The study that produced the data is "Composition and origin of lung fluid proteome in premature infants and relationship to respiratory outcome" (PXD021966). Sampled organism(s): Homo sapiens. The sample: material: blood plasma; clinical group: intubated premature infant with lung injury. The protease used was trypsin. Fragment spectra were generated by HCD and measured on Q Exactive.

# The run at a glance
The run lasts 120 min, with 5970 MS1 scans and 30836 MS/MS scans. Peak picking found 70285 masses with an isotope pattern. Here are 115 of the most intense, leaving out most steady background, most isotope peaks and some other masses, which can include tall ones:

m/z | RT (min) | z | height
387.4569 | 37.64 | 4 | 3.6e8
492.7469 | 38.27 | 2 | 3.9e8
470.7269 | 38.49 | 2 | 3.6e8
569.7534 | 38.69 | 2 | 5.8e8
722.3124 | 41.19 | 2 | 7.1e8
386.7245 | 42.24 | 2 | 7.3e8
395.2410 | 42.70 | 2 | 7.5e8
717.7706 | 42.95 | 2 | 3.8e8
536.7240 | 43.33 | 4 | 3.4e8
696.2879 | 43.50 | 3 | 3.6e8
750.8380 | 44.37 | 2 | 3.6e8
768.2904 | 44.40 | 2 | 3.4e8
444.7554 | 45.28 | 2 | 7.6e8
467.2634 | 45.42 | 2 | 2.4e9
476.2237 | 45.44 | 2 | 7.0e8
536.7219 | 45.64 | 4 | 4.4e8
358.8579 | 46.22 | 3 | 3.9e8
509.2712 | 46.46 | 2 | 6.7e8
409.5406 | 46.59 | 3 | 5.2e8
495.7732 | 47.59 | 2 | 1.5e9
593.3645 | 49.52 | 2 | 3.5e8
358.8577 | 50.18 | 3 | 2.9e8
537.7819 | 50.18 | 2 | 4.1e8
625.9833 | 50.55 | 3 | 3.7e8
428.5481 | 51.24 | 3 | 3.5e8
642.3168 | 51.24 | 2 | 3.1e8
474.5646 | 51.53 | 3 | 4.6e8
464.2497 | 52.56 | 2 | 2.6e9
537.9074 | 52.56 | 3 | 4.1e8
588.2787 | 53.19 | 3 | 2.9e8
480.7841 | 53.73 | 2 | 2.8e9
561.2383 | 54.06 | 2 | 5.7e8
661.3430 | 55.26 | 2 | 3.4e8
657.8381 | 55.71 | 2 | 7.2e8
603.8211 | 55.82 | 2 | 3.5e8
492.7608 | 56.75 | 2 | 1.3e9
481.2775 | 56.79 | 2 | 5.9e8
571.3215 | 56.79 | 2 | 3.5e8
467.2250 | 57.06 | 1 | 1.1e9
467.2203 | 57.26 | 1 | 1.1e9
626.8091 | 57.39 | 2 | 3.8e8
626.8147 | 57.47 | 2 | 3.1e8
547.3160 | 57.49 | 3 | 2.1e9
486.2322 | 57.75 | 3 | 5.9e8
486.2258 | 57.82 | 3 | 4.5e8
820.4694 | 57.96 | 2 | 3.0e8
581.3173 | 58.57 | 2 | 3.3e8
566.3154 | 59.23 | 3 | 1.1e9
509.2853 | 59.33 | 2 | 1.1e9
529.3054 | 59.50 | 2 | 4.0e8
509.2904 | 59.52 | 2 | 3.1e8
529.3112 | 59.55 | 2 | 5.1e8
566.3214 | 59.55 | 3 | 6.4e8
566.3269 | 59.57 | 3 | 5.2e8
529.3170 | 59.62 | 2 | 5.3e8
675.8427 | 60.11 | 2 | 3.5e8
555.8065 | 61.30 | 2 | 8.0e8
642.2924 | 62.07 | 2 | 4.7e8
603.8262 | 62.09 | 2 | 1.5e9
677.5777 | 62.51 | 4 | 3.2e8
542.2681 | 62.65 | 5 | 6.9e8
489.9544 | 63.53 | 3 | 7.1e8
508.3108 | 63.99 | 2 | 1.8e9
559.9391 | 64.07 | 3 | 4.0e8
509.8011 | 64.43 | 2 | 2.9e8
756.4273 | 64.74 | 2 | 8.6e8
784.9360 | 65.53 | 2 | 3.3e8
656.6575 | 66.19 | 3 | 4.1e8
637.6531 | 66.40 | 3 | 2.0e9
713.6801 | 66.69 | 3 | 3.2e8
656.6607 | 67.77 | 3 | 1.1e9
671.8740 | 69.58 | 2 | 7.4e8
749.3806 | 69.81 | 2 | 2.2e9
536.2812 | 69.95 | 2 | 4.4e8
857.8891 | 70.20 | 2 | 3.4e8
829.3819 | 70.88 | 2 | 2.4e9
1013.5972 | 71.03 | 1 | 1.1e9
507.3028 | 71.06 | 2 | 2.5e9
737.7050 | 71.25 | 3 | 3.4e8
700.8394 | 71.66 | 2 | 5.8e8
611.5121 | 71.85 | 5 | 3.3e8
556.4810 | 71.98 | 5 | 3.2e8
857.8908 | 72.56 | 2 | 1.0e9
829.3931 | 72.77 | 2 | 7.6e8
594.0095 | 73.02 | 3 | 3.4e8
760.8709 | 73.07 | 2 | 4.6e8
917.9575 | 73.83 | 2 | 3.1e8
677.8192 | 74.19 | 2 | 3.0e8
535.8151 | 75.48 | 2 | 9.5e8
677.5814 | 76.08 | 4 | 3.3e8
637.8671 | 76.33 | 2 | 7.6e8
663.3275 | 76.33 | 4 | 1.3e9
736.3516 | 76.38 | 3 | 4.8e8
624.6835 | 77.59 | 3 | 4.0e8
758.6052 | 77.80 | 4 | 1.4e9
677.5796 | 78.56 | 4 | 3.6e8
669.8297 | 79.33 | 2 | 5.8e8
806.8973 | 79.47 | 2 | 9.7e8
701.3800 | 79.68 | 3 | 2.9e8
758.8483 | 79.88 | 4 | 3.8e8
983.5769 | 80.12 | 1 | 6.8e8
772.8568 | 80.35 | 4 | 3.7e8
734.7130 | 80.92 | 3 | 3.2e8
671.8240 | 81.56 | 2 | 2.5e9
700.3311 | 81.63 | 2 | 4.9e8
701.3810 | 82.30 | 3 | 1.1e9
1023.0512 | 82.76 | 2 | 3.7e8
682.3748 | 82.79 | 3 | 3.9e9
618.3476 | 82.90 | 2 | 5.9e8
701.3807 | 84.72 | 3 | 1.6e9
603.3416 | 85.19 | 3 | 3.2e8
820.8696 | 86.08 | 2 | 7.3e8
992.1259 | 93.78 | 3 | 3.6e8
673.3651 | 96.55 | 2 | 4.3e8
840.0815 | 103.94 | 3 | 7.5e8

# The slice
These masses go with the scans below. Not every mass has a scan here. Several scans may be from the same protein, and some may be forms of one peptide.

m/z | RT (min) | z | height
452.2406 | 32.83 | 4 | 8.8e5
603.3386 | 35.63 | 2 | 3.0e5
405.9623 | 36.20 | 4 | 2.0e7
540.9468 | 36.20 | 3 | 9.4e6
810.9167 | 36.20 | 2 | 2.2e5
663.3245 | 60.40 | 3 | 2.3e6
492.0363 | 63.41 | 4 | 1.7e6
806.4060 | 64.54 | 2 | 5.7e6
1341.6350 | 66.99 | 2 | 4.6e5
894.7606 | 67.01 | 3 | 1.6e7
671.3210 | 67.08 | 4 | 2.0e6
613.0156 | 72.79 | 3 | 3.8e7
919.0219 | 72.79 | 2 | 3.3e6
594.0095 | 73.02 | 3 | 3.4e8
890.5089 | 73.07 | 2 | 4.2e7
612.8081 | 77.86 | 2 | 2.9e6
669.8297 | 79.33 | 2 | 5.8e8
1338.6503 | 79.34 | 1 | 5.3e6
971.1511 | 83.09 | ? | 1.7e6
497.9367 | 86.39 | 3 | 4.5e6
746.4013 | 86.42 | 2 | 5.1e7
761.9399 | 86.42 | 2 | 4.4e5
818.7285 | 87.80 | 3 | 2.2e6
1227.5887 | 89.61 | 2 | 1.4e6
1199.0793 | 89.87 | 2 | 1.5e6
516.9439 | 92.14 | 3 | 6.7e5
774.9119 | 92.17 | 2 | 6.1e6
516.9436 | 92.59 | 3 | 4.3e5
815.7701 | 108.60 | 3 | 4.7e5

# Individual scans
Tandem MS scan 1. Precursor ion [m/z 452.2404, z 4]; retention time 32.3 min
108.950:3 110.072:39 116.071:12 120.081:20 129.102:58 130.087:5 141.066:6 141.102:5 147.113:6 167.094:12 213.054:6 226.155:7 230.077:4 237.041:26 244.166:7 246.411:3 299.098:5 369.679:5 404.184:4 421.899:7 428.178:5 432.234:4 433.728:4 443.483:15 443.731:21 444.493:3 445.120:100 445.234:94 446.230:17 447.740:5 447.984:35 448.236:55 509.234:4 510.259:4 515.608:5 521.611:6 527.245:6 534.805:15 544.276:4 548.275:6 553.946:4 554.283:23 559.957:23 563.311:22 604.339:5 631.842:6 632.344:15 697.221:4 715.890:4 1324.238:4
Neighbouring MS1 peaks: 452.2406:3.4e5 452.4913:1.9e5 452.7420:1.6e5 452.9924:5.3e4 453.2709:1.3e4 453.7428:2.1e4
Fragment matches: 110.072: imm H; 129.102: y1-H2O; 130.087: y1-NH3; 147.113: y1; 226.155: y2-H2O; 244.166: y2; 369.679: b6++; 428.178: b4-NH3; 447.740: parent-H2O++++; 447.984: parent-NH3++++; 448.236: parent-NH3++++ 13C; 521.611: y12+++; 527.245: b8++; 534.805: y8++; 544.276: b5; 553.946: b13+++; 559.957: y13+++; 631.842: y9++; 715.890: y11-H2O++
Possible peptides:
1) KDNSVH(cam)WERPQKPK (confidence 0.60)
2) KDNSVHWE(cam)RPQKPK (confidence 0.05)
3) none of these (confidence 0.35)
Localization is not certain.
Source protein: Alpha-2-macroglobulin (A2M, P01023), if the peptide is right

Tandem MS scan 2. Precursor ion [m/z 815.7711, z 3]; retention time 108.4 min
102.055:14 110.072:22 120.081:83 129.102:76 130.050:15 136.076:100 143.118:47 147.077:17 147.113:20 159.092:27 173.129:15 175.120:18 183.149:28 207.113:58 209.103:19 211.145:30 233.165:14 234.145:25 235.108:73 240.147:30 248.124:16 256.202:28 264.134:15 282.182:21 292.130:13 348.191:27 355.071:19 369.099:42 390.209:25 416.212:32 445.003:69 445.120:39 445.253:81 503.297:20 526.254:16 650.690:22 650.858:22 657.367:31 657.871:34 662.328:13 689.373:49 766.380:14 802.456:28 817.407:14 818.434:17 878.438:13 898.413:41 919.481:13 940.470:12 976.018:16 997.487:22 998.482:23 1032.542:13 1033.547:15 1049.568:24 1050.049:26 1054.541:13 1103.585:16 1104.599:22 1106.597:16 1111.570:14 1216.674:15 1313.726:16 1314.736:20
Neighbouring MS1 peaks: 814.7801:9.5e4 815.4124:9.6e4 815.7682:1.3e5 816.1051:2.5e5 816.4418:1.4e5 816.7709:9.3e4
Fragment matches: 102.055: imm E; 110.072: imm H; 120.081: imm F; 136.076: imm Y; 159.092: imm W; 175.120: y1; 207.113: a2; 235.108: b2; 348.191: b3; 390.209: y3; 503.297: y4; 689.373: y5; 802.456: y6; 919.481: y15++; 976.018: y16++; 1049.568: y17++
Possible peptides:
1) AYIFIDEAH(cam)ITQALIWLSQR (confidence 0.25)
2) AYIFIDE(cam)AHITQALIWLSQR (confidence 0.10)
3) AYIFID(cam)EAHITQALIWLSQR (confidence 0.05)
4) none of these (confidence 0.60)
Localization is not certain.
Source protein: Alpha-2-macroglobulin (A2M, P01023), if the peptide is right

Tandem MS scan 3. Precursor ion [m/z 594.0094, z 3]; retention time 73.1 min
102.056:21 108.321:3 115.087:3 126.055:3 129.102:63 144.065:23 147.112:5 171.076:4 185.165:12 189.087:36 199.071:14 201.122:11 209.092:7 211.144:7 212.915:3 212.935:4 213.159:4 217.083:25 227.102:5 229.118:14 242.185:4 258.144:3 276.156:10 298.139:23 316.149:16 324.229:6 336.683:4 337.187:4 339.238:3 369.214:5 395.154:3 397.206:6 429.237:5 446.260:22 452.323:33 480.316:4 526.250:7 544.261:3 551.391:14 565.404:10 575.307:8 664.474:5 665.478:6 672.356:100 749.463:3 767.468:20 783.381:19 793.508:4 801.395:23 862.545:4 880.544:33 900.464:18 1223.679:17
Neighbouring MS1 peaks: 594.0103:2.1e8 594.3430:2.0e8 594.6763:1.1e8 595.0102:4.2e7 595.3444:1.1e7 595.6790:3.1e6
Fragment matches: 102.056: imm E; 129.102: y1-H2O; 147.112: y1; 185.165: int(VI-CO); 189.087: a2; 199.071: b2-H2O; 201.122: int(TV); 209.092: int(EP-H2O); 211.144: int(PL); 213.159: int(VI); 217.083: b2; 227.102: int(EP); 229.118: int(VE); 242.185: int(IK); 258.144: y2-H2O; 276.156: y2; 298.139: b3-H2O; 316.149: b3; 324.229: int(PLL); 336.683: y6++; 339.238: int(IKP); 397.206: int(PEGL); 429.237: b4; 446.260: y4; 452.323: int(IKPL); 526.250: int(PEGLE); 575.307: y5; 672.356: y6; 749.463: b7-H2O; 767.468: b7; 783.381: y7-H2O; 801.395: y7; 862.545: b8-H2O; 880.544: b8; 900.464: y8; 1223.679: y11
Possible peptides:
1) DTVIKPLLVEPEGLEK (confidence 0.99)
Source protein: Alpha-2-macroglobulin (A2M, P01023)

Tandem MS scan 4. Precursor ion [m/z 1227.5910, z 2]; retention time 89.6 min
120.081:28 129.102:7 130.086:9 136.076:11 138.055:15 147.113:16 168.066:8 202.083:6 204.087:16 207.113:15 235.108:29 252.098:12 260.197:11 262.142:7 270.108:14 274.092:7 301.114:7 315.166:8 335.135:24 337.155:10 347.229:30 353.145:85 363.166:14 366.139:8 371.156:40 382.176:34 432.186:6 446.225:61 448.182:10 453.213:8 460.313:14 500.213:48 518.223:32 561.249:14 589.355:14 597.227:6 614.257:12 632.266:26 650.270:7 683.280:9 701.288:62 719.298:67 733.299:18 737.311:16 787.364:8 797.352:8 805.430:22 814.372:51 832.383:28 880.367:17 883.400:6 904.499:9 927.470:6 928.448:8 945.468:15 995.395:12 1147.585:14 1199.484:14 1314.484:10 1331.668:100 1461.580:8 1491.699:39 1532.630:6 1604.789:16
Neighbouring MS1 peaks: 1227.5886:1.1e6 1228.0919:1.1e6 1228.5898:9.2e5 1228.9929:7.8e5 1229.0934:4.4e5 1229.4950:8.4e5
Fragment matches: 120.081: imm F; 129.102: y1-H2O; 130.086: y1-NH3; 147.113: y1; 202.083: int(NS); 260.197: y2; 270.108: b2-H2O; 315.166: int(NSL); 347.229: y3; 363.166: int(TFN); 371.156: b3-H2O; 460.313: y4; 518.223: b4-H2O; 589.355: y5; 632.266: b5-H2O; 719.298: b6-H2O; 737.311: b6; 805.430: y7; 832.383: b7-H2O; 904.499: y8; 945.468: b8-H2O; 1147.585: y11; 1331.668: y13; 1491.699: y14; 1604.789: y15
Possible peptides:
1) (cam)-ETTFNSLLC(cam)PSGGEVSEELSLK (confidence 0.60)
2) E(cam)TTFNSLLC(cam)PSGGEVSEELSLK (confidence 0.15)
3) none of these (confidence 0.25)
Localization is not certain.
Source protein: Alpha-2-macroglobulin (A2M, P01023), if the peptide is right

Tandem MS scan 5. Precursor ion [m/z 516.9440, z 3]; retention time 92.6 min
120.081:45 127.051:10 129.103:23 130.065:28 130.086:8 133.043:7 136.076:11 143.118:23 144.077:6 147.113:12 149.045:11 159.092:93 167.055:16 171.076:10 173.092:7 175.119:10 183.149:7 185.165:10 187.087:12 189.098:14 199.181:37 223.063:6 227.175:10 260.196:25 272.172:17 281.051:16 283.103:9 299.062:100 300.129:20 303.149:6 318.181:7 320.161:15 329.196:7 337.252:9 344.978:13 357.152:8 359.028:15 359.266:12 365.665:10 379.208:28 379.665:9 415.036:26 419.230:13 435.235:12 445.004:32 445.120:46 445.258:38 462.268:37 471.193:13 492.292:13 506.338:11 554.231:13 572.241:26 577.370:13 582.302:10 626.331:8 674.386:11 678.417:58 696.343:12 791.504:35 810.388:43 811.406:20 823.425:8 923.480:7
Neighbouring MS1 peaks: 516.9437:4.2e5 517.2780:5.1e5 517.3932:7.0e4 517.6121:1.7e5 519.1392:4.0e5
Fragment matches: 120.081: imm F; 129.103: y1-H2O; 130.086: y1-NH3; 144.077: a1; 147.113: y1; 159.092: imm W; 260.196: y2; 283.103: b2-NH3; 300.129: b2; 318.181: int(AFV); 320.161: int(TAF); 357.152: b3; 359.266: y3; 419.230: int(TAFV); 471.193: b4; 506.338: y4; 554.231: b5-H2O; 572.241: b5; 577.370: y5; 678.417: y6; 791.504: y7
Possible peptides:
1) (cam)-NQGNTWLTAFVLK (confidence 0.75)
2) none of these (confidence 0.25)
Source protein: Alpha-2-macroglobulin (A2M, P01023) (or a close relative), if the peptide is right

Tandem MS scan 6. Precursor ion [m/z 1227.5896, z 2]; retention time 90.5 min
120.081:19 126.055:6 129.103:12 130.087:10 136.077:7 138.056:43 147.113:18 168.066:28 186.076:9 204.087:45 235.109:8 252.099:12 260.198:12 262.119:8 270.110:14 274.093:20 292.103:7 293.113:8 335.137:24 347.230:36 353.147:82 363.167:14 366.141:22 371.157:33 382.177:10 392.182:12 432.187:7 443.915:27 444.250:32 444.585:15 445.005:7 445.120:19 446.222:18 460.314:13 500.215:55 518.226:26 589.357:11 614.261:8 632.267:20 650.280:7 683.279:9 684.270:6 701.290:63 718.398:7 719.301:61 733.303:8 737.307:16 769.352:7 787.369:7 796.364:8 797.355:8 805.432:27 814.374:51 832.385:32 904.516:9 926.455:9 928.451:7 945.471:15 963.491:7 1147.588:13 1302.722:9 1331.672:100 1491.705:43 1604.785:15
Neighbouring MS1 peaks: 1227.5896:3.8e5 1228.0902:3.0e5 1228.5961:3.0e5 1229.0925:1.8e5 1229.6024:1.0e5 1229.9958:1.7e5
Fragment matches: 120.081: imm F; 129.103: y1-H2O; 130.087: y1-NH3; 147.113: y1; 260.198: y2; 262.119: int(FN); 270.110: b2-H2O; 347.230: y3; 363.167: int(TFN); 371.157: b3-H2O; 460.314: y4; 518.226: b4-H2O; 589.357: y5; 632.267: b5-H2O; 650.280: b5; 718.398: y6; 719.301: b6-H2O; 737.307: b6; 805.432: y7; 832.385: b7-H2O; 945.471: b8-H2O; 1147.588: y11; 1331.672: y13; 1491.705: y14; 1604.785: y15
Possible peptides:
1) (cam)-ETTFNSLLC(cam)PSGGEVSEELSLK (confidence 0.45)
2) E(cam)TTFNSLLC(cam)PSGGEVSEELSLK (confidence 0.25)
3) none of these (confidence 0.30)
Localization is not certain.
Source protein: Alpha-2-macroglobulin (A2M, P01023), if the peptide is right

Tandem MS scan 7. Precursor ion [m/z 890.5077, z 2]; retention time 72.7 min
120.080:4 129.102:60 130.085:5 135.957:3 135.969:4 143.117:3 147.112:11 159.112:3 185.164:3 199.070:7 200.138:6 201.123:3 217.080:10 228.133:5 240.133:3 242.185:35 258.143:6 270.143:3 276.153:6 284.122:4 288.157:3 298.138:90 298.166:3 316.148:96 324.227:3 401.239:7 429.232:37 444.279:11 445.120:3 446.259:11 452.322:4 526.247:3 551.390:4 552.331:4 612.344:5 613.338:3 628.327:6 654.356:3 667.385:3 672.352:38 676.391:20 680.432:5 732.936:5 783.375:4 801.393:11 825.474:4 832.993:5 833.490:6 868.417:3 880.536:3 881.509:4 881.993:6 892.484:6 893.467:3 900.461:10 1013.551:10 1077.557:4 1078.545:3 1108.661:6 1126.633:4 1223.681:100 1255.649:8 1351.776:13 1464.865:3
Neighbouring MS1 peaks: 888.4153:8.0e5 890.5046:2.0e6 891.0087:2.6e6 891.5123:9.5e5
The same neutral mass as scan 3, in a different charge state and at about the same time. Recurring here: that scan's b8, y1, y2, y4, y6, y7, y8 and y11.
Fragment matches: 129.102: y1-H2O; 130.085: y1-NH3; 147.112: y1; 199.070: b2-H2O; 201.123: int(TV); 217.080: b2; 242.185: int(IK); 258.143: y2-H2O; 276.153: y2; 284.122: int(PEG); 288.157: a3; 298.138: b3-H2O; 316.148: b3; 324.227: int(PLL); 401.239: a4; 429.232: b4; 446.259: y4; 452.322: int(IKPL); 526.247: int(PEGLE); 612.344: y11++; 667.385: y12-H2O++; 672.352: y6; 676.391: y12++; 732.936: y13++; 801.393: y7; 832.993: y15++; 833.490: y15++ 13C; 880.536: b8; 881.993: parent-NH3++; 900.461: y8; 1013.551: y9; 1108.661: b10; 1126.633: y10; 1223.681: y11; 1351.776: y12; 1464.865: y13
Possible peptides:
1) DTVIKPLLVEPEGLEK (confidence 0.99)
Source protein: Alpha-2-macroglobulin (A2M, P01023)

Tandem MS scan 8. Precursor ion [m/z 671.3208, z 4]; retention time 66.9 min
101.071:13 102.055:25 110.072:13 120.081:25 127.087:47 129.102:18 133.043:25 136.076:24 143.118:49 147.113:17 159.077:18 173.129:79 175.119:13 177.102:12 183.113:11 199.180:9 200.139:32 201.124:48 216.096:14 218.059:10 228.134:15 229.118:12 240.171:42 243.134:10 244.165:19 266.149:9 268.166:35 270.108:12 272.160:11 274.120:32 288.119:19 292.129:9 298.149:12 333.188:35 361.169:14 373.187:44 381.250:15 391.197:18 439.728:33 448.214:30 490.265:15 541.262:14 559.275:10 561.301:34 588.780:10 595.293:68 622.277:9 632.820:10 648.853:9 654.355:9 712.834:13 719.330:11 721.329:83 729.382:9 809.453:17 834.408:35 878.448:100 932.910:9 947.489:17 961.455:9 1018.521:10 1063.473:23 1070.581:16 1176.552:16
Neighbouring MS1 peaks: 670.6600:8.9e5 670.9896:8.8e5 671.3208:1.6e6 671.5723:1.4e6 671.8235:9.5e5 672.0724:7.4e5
Fragment matches: 101.071: imm Q; 102.055: imm E; 110.072: imm H; 133.043: imm C(cam); 173.129: a2; 175.119: y1; 183.113: b2-H2O; 201.124: b2; 270.108: int(SAE-H2O); 288.119: int(SAE); 298.149: y5++; 391.197: y7++; 439.728: y8++; 541.262: b6-H2O; 559.275: b6; 595.293: y5; 632.820: y12++; 654.355: b7-H2O; 712.834: y13++; 878.448: y8
Possible peptides:
1) TVSAEALESQELC(cam)GTEVPSVPEHGR (confidence 0.90)
Source protein: Alpha-2-macroglobulin (A2M, P01023)

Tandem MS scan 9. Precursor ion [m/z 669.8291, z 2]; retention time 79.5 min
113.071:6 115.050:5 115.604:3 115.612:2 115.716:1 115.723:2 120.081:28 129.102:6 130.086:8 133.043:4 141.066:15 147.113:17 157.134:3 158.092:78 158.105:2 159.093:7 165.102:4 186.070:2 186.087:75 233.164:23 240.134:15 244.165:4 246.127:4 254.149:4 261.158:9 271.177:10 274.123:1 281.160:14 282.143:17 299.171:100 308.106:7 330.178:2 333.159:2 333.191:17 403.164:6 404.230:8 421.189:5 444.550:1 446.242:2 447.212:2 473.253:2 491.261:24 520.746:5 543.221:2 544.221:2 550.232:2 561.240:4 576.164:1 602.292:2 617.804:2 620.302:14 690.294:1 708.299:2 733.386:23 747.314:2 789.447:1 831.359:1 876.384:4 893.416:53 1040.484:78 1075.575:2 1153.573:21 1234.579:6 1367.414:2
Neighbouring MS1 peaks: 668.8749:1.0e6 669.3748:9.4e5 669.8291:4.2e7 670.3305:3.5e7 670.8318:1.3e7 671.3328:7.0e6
Fragment matches: 120.081: imm F; 129.102: y1-H2O; 130.086: y1-NH3; 133.043: imm C(cam); 147.113: y1; 158.092: a2; 159.093: imm W; 186.087: b2; 233.164: int(LF-CO); 246.127: int(C(cam)L-CO); 261.158: int(LF); 271.177: a3; 274.123: int(C(cam)L); 281.160: b3-H2O; 282.143: b3-NH3; 299.171: b3; 308.106: int(FC(cam)); 333.191: y2; 403.164: int(C(cam)LE); 404.230: y3; 421.189: int(LFC(cam)); 446.242: b4; 447.212: y7++; 473.253: y4-H2O; 491.261: y4; 520.746: y8++; 550.232: int(FC(cam)LE); 602.292: y5-H2O; 620.302: y5; 733.386: y6; 876.384: y7-NH3; 893.416: y7; 1040.484: y8; 1153.573: y9
Possible peptides:
1) NALFC(cam)LESAWK (confidence 0.99)
Source protein: Alpha-2-macroglobulin (A2M, P01023)

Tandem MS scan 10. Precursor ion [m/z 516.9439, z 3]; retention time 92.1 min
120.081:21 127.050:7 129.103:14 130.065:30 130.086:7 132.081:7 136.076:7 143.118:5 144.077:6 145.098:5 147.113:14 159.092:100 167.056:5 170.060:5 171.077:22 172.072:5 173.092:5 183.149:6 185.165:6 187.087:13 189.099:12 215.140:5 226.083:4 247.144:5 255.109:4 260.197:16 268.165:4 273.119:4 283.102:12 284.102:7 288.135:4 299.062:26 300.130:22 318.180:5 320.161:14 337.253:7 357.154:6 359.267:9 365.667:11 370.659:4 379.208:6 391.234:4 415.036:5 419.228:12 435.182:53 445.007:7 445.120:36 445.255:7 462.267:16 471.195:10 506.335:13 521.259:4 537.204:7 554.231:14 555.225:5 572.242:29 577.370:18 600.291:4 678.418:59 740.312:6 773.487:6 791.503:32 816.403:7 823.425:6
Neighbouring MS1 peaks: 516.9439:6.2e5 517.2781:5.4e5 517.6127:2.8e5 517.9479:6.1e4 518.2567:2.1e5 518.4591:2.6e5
Fragment matches: 120.081: imm F; 129.103: y1-H2O; 130.086: y1-NH3; 144.077: a1; 145.098: int(TA-CO); 147.113: y1; 159.092: imm W; 172.072: b1; 173.092: int(TA); 215.140: int(LT); 247.144: int(FV); 255.109: int(GNT-H2O); 260.197: y2; 273.119: int(GNT); 283.102: b2-NH3; 288.135: int(TW); 300.130: b2; 318.180: int(AFV); 320.161: int(TAF); 357.154: b3; 359.267: y3; 419.228: int(TAFV); 471.195: b4; 506.335: y4; 554.231: b5-H2O; 572.242: b5; 577.370: y5; 678.418: y6; 740.312: b6-H2O; 773.487: y7-H2O; 791.503: y7
Possible peptides:
1) (cam)-NQGNTWLTAFVLK (confidence 0.90)
Source protein: Alpha-2-macroglobulin (A2M, P01023) (or a close relative)

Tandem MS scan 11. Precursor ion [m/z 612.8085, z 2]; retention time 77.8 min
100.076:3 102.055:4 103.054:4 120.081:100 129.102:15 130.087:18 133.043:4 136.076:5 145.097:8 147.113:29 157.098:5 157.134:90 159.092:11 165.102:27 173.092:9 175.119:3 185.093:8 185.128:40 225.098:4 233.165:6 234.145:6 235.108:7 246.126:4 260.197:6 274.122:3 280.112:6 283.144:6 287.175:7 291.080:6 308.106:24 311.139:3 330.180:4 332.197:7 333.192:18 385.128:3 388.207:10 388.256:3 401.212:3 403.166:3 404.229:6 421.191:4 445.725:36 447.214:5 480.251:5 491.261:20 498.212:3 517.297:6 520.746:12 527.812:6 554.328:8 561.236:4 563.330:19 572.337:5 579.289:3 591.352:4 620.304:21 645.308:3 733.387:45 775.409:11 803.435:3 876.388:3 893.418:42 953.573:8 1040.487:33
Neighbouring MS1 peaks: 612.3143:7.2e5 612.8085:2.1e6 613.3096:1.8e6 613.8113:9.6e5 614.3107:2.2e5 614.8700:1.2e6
Against scan 9, the neutral mass is about 114.04 Da lighter. The peaks in common include that scan's y3, y4, y5, y6, y7, y7++, y8 and y8++. Shifted by that mass: scan 9's b3 to 185.128 (b2 here), b4 to 332.197 (b3 here).
Fragment matches: 102.055: imm E; 120.081: imm F; 129.102: y1-H2O; 130.087: y1-NH3; 133.043: imm C(cam); 147.113: y1; 157.134: a2; 159.092: imm W; 185.128: b2; 246.126: int(C(cam)L-CO); 274.122: int(C(cam)L); 280.112: int(FC(cam)-CO); 308.106: int(FC(cam)); 332.197: b3; 333.192: y2; 403.166: int(C(cam)LE); 404.229: y3; 421.191: int(LFC(cam)); 447.214: y7++; 491.261: y4; 520.746: y8++; 620.304: y5; 733.387: y6; 876.388: y7-NH3; 893.418: y7; 1040.487: y8
Possible peptides:
1) ALFC(cam)LESAWK (confidence 0.99)
Source protein: Alpha-2-macroglobulin (A2M, P01023)

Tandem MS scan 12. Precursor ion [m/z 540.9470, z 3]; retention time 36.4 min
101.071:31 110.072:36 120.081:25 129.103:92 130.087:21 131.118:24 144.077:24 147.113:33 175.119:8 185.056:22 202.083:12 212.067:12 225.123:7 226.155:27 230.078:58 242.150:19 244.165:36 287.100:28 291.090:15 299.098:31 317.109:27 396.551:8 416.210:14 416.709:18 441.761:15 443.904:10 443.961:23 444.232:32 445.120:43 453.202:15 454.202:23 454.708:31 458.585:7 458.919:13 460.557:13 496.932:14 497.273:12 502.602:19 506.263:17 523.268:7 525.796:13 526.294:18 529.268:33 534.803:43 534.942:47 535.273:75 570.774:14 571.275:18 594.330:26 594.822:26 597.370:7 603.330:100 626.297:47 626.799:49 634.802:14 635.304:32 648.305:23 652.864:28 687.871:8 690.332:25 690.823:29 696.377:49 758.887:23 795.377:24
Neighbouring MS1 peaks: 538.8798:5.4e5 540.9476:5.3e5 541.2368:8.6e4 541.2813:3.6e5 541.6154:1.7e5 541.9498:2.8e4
Fragment matches: 101.071: imm Q; 110.072: imm H; 129.103: y1-H2O; 130.087: y1-NH3; 147.113: y1; 202.083: a2; 212.067: b2-H2O; 226.155: y2-H2O; 230.078: b2; 242.150: y4-NH3++; 244.165: y2; 299.098: b3-H2O; 317.109: b3; 441.761: y7++; 502.602: y12+++; 525.796: y8-H2O++; 534.803: y8++; 534.942: parent-H2O+++; 535.273: parent-NH3+++; 594.330: y9-H2O++; 594.822: y9-NH3++; 597.370: y5; 603.330: y9++; 652.864: y10++; 687.871: y11-NH3++; 696.377: y11++
Possible peptides:
1) DNSVHWERPQKPK (confidence 0.99)
Source protein: Alpha-2-macroglobulin (A2M, P01023)

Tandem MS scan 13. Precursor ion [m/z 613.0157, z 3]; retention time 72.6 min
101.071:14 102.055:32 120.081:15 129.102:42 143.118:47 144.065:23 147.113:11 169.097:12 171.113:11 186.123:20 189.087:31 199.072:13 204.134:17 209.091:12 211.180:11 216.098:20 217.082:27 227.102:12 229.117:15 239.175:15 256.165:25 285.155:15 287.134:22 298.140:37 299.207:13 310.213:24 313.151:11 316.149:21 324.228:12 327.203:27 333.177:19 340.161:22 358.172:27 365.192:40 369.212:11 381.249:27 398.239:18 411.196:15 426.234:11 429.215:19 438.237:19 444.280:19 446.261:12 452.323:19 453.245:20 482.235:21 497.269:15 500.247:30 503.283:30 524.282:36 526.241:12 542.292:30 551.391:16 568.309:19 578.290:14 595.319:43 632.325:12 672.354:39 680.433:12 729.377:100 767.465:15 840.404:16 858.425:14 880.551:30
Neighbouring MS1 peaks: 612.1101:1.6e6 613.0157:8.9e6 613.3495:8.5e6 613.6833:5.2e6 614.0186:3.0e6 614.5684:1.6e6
Compared with scan 3, this peptide measures about 57.02 Da heavier. Recurring here: that scan's b2, b3, b7, b8 and y1. Moved by the same mass, divided by the ion's charge: scan 3's y2 to 333.177, y4 to 503.283, y5 to 632.325, y6 to 729.377, y6++ to 365.192.
Fragment matches: 102.055: imm E; 129.102: y1-H2O; 147.113: y1; 189.087: a2; 199.072: b2-H2O; 217.082: b2; 298.140: b3-H2O; 316.149: b3; 324.228: int(PLL); 333.177: y2; 365.192: y6++; 446.261: y3; 452.323: int(IKPL); 503.283: y4; 632.325: y5; 729.377: y6; 767.465: b7; 840.404: y7-H2O; 858.425: y7; 880.551: b8
Possible peptides:
1) DTVIKPLLVEPEGLE(cam)K (confidence 0.70)
2) none of these (confidence 0.30)
Source protein: Alpha-2-macroglobulin (A2M, P01023), if the peptide is right

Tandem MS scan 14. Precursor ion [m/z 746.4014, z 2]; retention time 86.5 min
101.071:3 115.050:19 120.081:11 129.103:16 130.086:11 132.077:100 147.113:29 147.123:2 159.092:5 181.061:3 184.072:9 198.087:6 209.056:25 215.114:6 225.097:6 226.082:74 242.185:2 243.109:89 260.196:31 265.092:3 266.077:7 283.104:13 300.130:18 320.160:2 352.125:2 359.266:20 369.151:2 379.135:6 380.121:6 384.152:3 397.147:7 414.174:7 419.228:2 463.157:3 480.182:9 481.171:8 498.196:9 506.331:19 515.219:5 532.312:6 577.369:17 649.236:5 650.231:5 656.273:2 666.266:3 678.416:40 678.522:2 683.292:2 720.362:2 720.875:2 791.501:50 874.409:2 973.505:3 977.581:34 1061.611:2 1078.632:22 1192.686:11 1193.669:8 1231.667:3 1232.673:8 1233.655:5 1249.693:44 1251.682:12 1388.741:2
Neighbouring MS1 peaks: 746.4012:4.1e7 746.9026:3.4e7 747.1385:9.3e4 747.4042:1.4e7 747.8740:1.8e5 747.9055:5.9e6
Against scan 10, this peptide measures about 57.02 Da lighter. Shared peaks include scan 10's y1, y2, y3, y4, y5, y6 and y7. Shifted by that mass: that scan's b2 to 243.109, b3 to 300.130, b4 to 414.174, b5 to 515.219.
Fragment matches: 101.071: imm Q; 120.081: imm F; 129.103: y1-H2O; 130.086: y1-NH3; 147.113: y1; 159.092: imm W; 215.114: a2; 225.097: b2-H2O; 226.082: b2-NH3; 242.185: y2-H2O; 243.109: b2; 260.196: y2; 283.104: b3-NH3; 300.130: b3; 320.160: int(TAF); 359.266: y3; 397.147: b4-NH3; 414.174: b4; 419.228: int(TAFV); 498.196: b5-NH3; 506.331: y4; 515.219: b5; 577.369: y5; 678.416: y6; 683.292: b6-H2O; 791.501: y7; 977.581: y8; 1061.611: y9-NH3; 1078.632: y9; 1232.673: y11-NH3; 1249.693: y11
Possible peptides:
1) NQGNTWLTAFVLK (confidence 0.99)
Source protein: Alpha-2-macroglobulin (A2M, P01023) (or a close relative)

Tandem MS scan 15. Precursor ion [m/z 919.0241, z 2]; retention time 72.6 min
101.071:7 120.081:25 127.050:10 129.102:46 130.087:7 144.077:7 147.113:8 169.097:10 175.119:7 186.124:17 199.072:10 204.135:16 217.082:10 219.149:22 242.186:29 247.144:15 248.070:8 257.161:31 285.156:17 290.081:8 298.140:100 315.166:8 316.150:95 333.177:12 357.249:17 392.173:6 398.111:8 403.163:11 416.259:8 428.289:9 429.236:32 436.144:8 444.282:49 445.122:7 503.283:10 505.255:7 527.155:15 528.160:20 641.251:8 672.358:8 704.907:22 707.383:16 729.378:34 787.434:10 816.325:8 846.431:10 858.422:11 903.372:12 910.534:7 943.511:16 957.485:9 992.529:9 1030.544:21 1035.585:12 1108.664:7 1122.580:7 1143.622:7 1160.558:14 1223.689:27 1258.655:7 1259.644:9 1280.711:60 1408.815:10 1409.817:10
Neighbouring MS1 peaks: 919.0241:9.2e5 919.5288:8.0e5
Fragment matches: 129.102: y1-H2O; 130.087: y1-NH3; 147.113: y1; 199.072: b2-H2O; 217.082: b2; 242.186: int(IK); 298.140: b3-H2O; 315.166: y2-H2O; 316.150: b3; 333.177: y2; 429.236: b4; 503.283: y4; 704.907: y12++; 729.378: y6; 858.422: y7; 957.485: y8; 1108.664: b10; 1280.711: y11; 1408.815: y12; 1409.817: y12 13C
Possible peptides:
1) DTVIKPLLVEPEGLE(cam)K (confidence 0.40)
2) none of these (confidence 0.60)
Source protein: Alpha-2-macroglobulin (A2M, P01023), if the peptide is right

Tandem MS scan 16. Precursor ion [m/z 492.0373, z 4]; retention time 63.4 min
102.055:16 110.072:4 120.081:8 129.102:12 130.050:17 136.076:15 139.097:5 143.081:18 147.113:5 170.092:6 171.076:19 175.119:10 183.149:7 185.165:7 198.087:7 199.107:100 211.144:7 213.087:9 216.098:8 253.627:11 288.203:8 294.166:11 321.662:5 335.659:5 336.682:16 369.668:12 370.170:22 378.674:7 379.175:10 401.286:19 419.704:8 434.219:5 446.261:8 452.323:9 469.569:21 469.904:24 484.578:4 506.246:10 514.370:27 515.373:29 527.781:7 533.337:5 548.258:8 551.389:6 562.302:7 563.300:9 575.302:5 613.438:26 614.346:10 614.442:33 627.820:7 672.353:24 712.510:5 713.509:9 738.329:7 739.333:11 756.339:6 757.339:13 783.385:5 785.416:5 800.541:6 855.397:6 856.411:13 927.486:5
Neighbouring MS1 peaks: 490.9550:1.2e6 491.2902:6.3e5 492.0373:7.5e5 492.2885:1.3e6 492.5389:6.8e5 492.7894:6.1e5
Fragment matches: 102.055: imm E; 129.102: y1-H2O; 147.113: y1; 336.682: y6++; 446.261: y4; 533.337: b9++; 575.302: y5; 614.346: b5; 672.353: y6; 783.385: y7-H2O
Possible peptides:
1) (cam)-KDTVIKPLLVEPEGLEK (confidence 0.10)
2) KD(cam)TVIKPLLVEPEGLEK (confidence 0.10)
3) none of these (confidence 0.80)
Localization is not certain.
Source protein: Alpha-2-macroglobulin (A2M, P01023), if the peptide is right

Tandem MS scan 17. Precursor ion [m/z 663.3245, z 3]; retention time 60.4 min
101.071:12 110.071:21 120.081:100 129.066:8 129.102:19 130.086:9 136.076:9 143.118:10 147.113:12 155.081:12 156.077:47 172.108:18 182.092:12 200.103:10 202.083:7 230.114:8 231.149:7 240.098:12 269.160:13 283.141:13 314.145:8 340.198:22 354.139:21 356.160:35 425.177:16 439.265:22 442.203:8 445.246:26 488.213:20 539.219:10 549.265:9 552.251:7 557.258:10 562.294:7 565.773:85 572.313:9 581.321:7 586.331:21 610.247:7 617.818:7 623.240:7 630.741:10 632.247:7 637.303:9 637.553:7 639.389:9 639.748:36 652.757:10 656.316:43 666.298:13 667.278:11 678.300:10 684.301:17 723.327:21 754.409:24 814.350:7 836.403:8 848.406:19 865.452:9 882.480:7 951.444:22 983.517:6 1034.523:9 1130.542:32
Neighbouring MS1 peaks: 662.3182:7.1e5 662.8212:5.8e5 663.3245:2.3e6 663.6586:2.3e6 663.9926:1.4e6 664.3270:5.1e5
Fragment matches: 101.071: a1; 110.071: imm H; 120.081: imm F; 156.077: y1; 240.098: b2-NH3; 269.160: y2; 314.145: int(QNA); 340.198: y3; 354.139: b3-NH3; 425.177: b4-NH3; 439.265: y4; 442.203: b4; 552.251: b5-H2O; 639.389: y6; 666.298: b7-H2O; 667.278: b7-NH3; 684.301: b7; 754.409: y7; 814.350: b8-NH3; 983.517: y9
Possible peptides:
1) QQNAQGGFSSTQDTVVALH (confidence 0.90)
Source protein: Alpha-2-macroglobulin (A2M, P01023) (or a close relative)

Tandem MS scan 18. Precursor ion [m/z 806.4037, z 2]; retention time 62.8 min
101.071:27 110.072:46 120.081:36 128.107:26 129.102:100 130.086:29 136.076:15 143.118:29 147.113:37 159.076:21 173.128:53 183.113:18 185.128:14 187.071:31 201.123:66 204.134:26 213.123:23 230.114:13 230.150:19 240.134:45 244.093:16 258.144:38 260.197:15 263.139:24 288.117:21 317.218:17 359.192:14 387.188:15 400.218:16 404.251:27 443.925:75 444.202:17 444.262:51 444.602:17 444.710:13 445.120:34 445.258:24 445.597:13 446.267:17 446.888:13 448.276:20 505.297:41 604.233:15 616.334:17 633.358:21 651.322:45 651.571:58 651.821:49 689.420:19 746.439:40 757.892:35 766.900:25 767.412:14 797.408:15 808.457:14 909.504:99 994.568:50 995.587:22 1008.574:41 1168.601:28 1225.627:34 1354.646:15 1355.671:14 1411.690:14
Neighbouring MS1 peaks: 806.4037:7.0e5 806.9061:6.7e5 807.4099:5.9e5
Fragment matches: none made
Possible peptides: unidentified

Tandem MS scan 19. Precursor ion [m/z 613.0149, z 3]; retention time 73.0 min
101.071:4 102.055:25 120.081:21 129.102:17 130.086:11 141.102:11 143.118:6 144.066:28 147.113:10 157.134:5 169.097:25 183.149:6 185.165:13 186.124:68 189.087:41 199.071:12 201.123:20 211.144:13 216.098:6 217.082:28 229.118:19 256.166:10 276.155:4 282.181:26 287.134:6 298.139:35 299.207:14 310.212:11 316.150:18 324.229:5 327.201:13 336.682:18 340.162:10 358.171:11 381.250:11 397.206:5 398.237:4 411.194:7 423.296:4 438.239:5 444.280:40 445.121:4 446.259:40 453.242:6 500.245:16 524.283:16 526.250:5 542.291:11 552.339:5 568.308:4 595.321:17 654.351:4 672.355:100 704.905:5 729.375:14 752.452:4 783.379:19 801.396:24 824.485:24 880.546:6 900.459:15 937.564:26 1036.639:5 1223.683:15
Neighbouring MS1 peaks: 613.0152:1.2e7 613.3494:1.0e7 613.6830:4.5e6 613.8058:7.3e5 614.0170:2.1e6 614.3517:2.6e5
Compared with scan 3, this peptide measures about 57.02 Da heavier. Recurring here: scan 3's y1, y2, y4, y6, y6++, y7, y8 and y11. Shifted by that mass: scan 3's b7 to 824.485, b8 to 937.564.
Fragment matches: 102.055: imm E; 129.102: y1-H2O; 130.086: y1-NH3; 147.113: y1; 183.149: int(PL-CO); 189.087: a2; 199.071: b2-H2O; 201.123: int(TV); 211.144: int(PL); 217.082: b2; 229.118: int(VE); 276.155: y2; 298.139: b3-H2O; 299.207: int(IK(cam)); 316.150: b3; 324.229: int(PLL); 336.682: y6++; 397.206: int(PEGL); 423.296: int(PLLV); 446.259: y4; 526.250: int(PEGLE); 552.339: int(PLLVE); 654.351: y6-H2O; 672.355: y6; 704.905: y12++; 783.379: y7-H2O; 801.396: y7; 824.485: b7; 900.459: y8; 937.564: b8; 1036.639: b9; 1223.683: y11
Possible peptides:
1) DTVIK(cam)PLLVEPEGLEK (confidence 0.90)
Source protein: Alpha-2-macroglobulin (A2M, P01023)

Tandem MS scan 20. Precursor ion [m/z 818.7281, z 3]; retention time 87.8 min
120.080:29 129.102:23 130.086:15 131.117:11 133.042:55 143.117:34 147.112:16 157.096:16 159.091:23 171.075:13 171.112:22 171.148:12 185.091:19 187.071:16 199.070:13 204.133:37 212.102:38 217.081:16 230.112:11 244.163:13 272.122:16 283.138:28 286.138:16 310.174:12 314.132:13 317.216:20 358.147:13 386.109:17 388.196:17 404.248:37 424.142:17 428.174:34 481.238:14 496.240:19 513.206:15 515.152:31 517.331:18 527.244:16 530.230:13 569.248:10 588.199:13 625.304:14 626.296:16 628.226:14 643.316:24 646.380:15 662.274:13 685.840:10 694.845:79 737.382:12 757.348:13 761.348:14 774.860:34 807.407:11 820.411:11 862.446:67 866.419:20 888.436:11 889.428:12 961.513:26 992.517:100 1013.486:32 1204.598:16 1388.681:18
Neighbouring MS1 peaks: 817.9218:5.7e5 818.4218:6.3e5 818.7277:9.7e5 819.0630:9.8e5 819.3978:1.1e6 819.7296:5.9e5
Fragment matches: none made
Possible peptides: none found

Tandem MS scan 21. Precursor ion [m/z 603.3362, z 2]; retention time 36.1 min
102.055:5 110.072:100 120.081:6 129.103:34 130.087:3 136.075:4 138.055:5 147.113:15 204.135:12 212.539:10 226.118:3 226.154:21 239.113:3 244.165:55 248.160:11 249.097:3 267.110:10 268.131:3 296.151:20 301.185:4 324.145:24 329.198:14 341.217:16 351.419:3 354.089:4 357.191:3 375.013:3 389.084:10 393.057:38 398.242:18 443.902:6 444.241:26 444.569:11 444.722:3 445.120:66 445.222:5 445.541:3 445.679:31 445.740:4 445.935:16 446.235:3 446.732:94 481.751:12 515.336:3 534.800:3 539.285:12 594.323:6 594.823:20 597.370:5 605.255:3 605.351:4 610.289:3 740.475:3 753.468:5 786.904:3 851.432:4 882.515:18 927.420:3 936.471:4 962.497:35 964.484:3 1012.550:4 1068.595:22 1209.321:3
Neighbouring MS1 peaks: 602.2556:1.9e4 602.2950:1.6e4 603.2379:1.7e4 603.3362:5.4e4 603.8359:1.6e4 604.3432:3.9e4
Relative to scan 12, this peptide measures about 415.16 Da lighter. Shared peaks include that scan's y1, y2, y5 and y8++.
Fragment matches: 102.055: imm E; 110.072: imm H; 129.103: y1-H2O; 130.087: y1-NH3; 147.113: y1; 226.154: y2-H2O; 244.165: y2; 296.151: a2; 324.145: b2; 481.751: b7++; 534.800: y8++; 594.323: parent-H2O++; 594.823: parent-NH3++; 597.370: y5; 753.468: y6; 882.515: y7; 962.497: b7; 1068.595: y8
Possible peptides:
1) HWERPQKPK (confidence 0.90)
Source protein: Alpha-2-macroglobulin (A2M, P01023)

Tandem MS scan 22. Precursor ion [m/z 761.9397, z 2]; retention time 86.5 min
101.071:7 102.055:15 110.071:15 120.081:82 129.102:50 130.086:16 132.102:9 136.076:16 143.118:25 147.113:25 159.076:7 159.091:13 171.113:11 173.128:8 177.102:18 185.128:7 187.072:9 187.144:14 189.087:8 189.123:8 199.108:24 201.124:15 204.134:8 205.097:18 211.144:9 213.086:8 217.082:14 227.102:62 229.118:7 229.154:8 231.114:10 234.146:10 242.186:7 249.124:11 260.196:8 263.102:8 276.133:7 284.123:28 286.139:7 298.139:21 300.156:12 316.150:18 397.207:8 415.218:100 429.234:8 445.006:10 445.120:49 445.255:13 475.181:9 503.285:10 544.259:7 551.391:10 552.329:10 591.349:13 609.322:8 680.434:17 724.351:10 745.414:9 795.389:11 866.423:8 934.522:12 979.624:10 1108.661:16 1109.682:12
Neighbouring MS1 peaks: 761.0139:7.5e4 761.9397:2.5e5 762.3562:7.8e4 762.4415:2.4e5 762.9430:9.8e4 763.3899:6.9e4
Compared with scan 7, this peptide measures about 257.14 Da lighter. Recurring here: that scan's b2, b3, b4 and b10. Moved by the same mass: scan 7's y4 to 189.123 (y2 here), y6 to 415.218 (y4 here), y7 to 544.259 (y5 here).
Fragment matches: 102.055: imm E; 132.102: y1; 171.113: y2-H2O; 189.087: a2; 189.123: y2; 217.082: b2; 284.123: int(PEG); 298.139: b3-H2O; 300.156: y3-H2O; 316.150: b3; 397.207: y4-H2O; 415.218: y4; 429.234: b4; 544.259: y5; 979.624: b9; 1108.661: b10
Possible peptides:
1) DTVIKPLLVEPEGL (confidence 0.99)
Source protein: Alpha-2-macroglobulin (A2M, P01023)

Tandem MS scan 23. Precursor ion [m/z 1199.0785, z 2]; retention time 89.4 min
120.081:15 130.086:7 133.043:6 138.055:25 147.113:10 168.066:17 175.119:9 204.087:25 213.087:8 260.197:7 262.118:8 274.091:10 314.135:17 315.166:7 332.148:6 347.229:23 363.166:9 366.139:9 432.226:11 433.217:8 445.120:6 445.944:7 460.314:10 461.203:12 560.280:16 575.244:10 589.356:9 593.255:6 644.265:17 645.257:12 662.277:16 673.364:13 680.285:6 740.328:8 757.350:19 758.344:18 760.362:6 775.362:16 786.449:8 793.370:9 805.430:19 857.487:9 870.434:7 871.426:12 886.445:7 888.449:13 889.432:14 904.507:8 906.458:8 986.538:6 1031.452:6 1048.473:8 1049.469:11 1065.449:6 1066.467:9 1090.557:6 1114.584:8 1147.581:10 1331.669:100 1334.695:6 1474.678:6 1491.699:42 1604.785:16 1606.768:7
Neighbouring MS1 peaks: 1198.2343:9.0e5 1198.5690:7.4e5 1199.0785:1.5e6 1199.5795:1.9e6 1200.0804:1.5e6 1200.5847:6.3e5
Fragment matches: 120.081: imm F; 130.086: y1-NH3; 133.043: imm C(cam); 147.113: y1; 213.087: b2-H2O; 260.197: y2; 262.118: int(FN); 314.135: b3-H2O; 315.166: int(NSL); 332.148: b3; 347.229: y3; 363.166: int(TFN); 460.314: y4; 461.203: b4-H2O; 575.244: b5-H2O; 589.356: y5; 593.255: b5; 662.277: b6-H2O; 680.285: b6; 775.362: b7-H2O; 793.370: b7; 805.430: y7; 888.449: b8-H2O; 889.432: b8-NH3; 904.507: y8; 906.458: b8; 1048.473: b9-H2O; 1049.469: b9-NH3; 1090.557: y10; 1147.581: y11; 1331.669: y13; 1474.678: y14-NH3; 1491.699: y14; 1604.785: y15
Possible peptides:
1) ETTFNSLLC(cam)PSGGEVSEELSLK (confidence 0.99)
Source protein: Alpha-2-macroglobulin (A2M, P01023)

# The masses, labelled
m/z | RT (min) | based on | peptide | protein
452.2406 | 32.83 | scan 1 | KDNSVH(cam)WERPQKPK (uncertain) | A2M, if the peptide is right
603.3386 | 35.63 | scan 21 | HWERPQKPK | A2M
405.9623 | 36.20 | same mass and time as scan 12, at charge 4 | DNSVHWERPQKPK | A2M
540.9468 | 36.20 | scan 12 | DNSVHWERPQKPK | A2M
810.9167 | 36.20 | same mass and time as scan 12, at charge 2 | DNSVHWERPQKPK | A2M
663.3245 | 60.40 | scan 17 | QQNAQGGFSSTQDTVVALH | A2M (or a close relative)
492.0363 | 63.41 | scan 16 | (cam)-KDTVIKPLLVEPEGLEK (only a guess) | A2M, if the peptide is right
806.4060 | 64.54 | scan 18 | unknown | -
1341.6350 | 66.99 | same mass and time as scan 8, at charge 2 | TVSAEALESQELC(cam)GTEVPSVPEHGR | A2M
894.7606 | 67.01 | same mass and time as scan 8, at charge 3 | TVSAEALESQELC(cam)GTEVPSVPEHGR | A2M
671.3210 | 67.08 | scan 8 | TVSAEALESQELC(cam)GTEVPSVPEHGR | A2M
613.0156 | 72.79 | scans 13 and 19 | DTVIK(cam)PLLVEPEGLEK | A2M
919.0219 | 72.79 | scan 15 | DTVIKPLLVEPEGLE(cam)K (only a guess) | A2M, if the peptide is right
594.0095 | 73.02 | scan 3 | DTVIKPLLVEPEGLEK | A2M
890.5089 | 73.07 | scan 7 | DTVIKPLLVEPEGLEK | A2M
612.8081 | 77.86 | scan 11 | ALFC(cam)LESAWK | A2M
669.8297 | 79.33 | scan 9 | NALFC(cam)LESAWK | A2M
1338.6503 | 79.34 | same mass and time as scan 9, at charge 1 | NALFC(cam)LESAWK | A2M
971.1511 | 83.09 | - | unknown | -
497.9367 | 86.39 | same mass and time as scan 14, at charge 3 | NQGNTWLTAFVLK | A2M (or a close relative)
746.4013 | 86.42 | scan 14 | NQGNTWLTAFVLK | A2M (or a close relative)
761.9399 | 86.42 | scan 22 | DTVIKPLLVEPEGL | A2M
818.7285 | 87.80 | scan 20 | unknown | -
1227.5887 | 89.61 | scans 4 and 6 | (cam)-ETTFNSLLC(cam)PSGGEVSEELSLK (uncertain) | A2M, if the peptide is right
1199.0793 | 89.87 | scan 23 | ETTFNSLLC(cam)PSGGEVSEELSLK | A2M
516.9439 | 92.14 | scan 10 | (cam)-NQGNTWLTAFVLK | A2M (or a close relative)
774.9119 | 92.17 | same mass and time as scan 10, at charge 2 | (cam)-NQGNTWLTAFVLK | A2M (or a close relative)
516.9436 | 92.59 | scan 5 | (cam)-NQGNTWLTAFVLK (uncertain) | A2M (or a close relative), if the peptide is right
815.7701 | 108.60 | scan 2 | AYIFIDEAH(cam)ITQALIWLSQR (only a guess) | A2M, if the peptide is right

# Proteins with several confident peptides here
- Scans 3, 7, 8, 9, 10, 11, 12, 14, 17, 19, 21, 22 and 23: 10 peptides of Alpha-2-macroglobulin (A2M, P01023). These scans cover residues 871-895, 897-934, 1035-1047, 1123-1133, 1178-1190 and 1241-1259 of its 1474 residues. 2 of the peptides could also come from a close relative. Scans 1, 2, 4, 5, 6, 13, 15 and 16 may belong here too.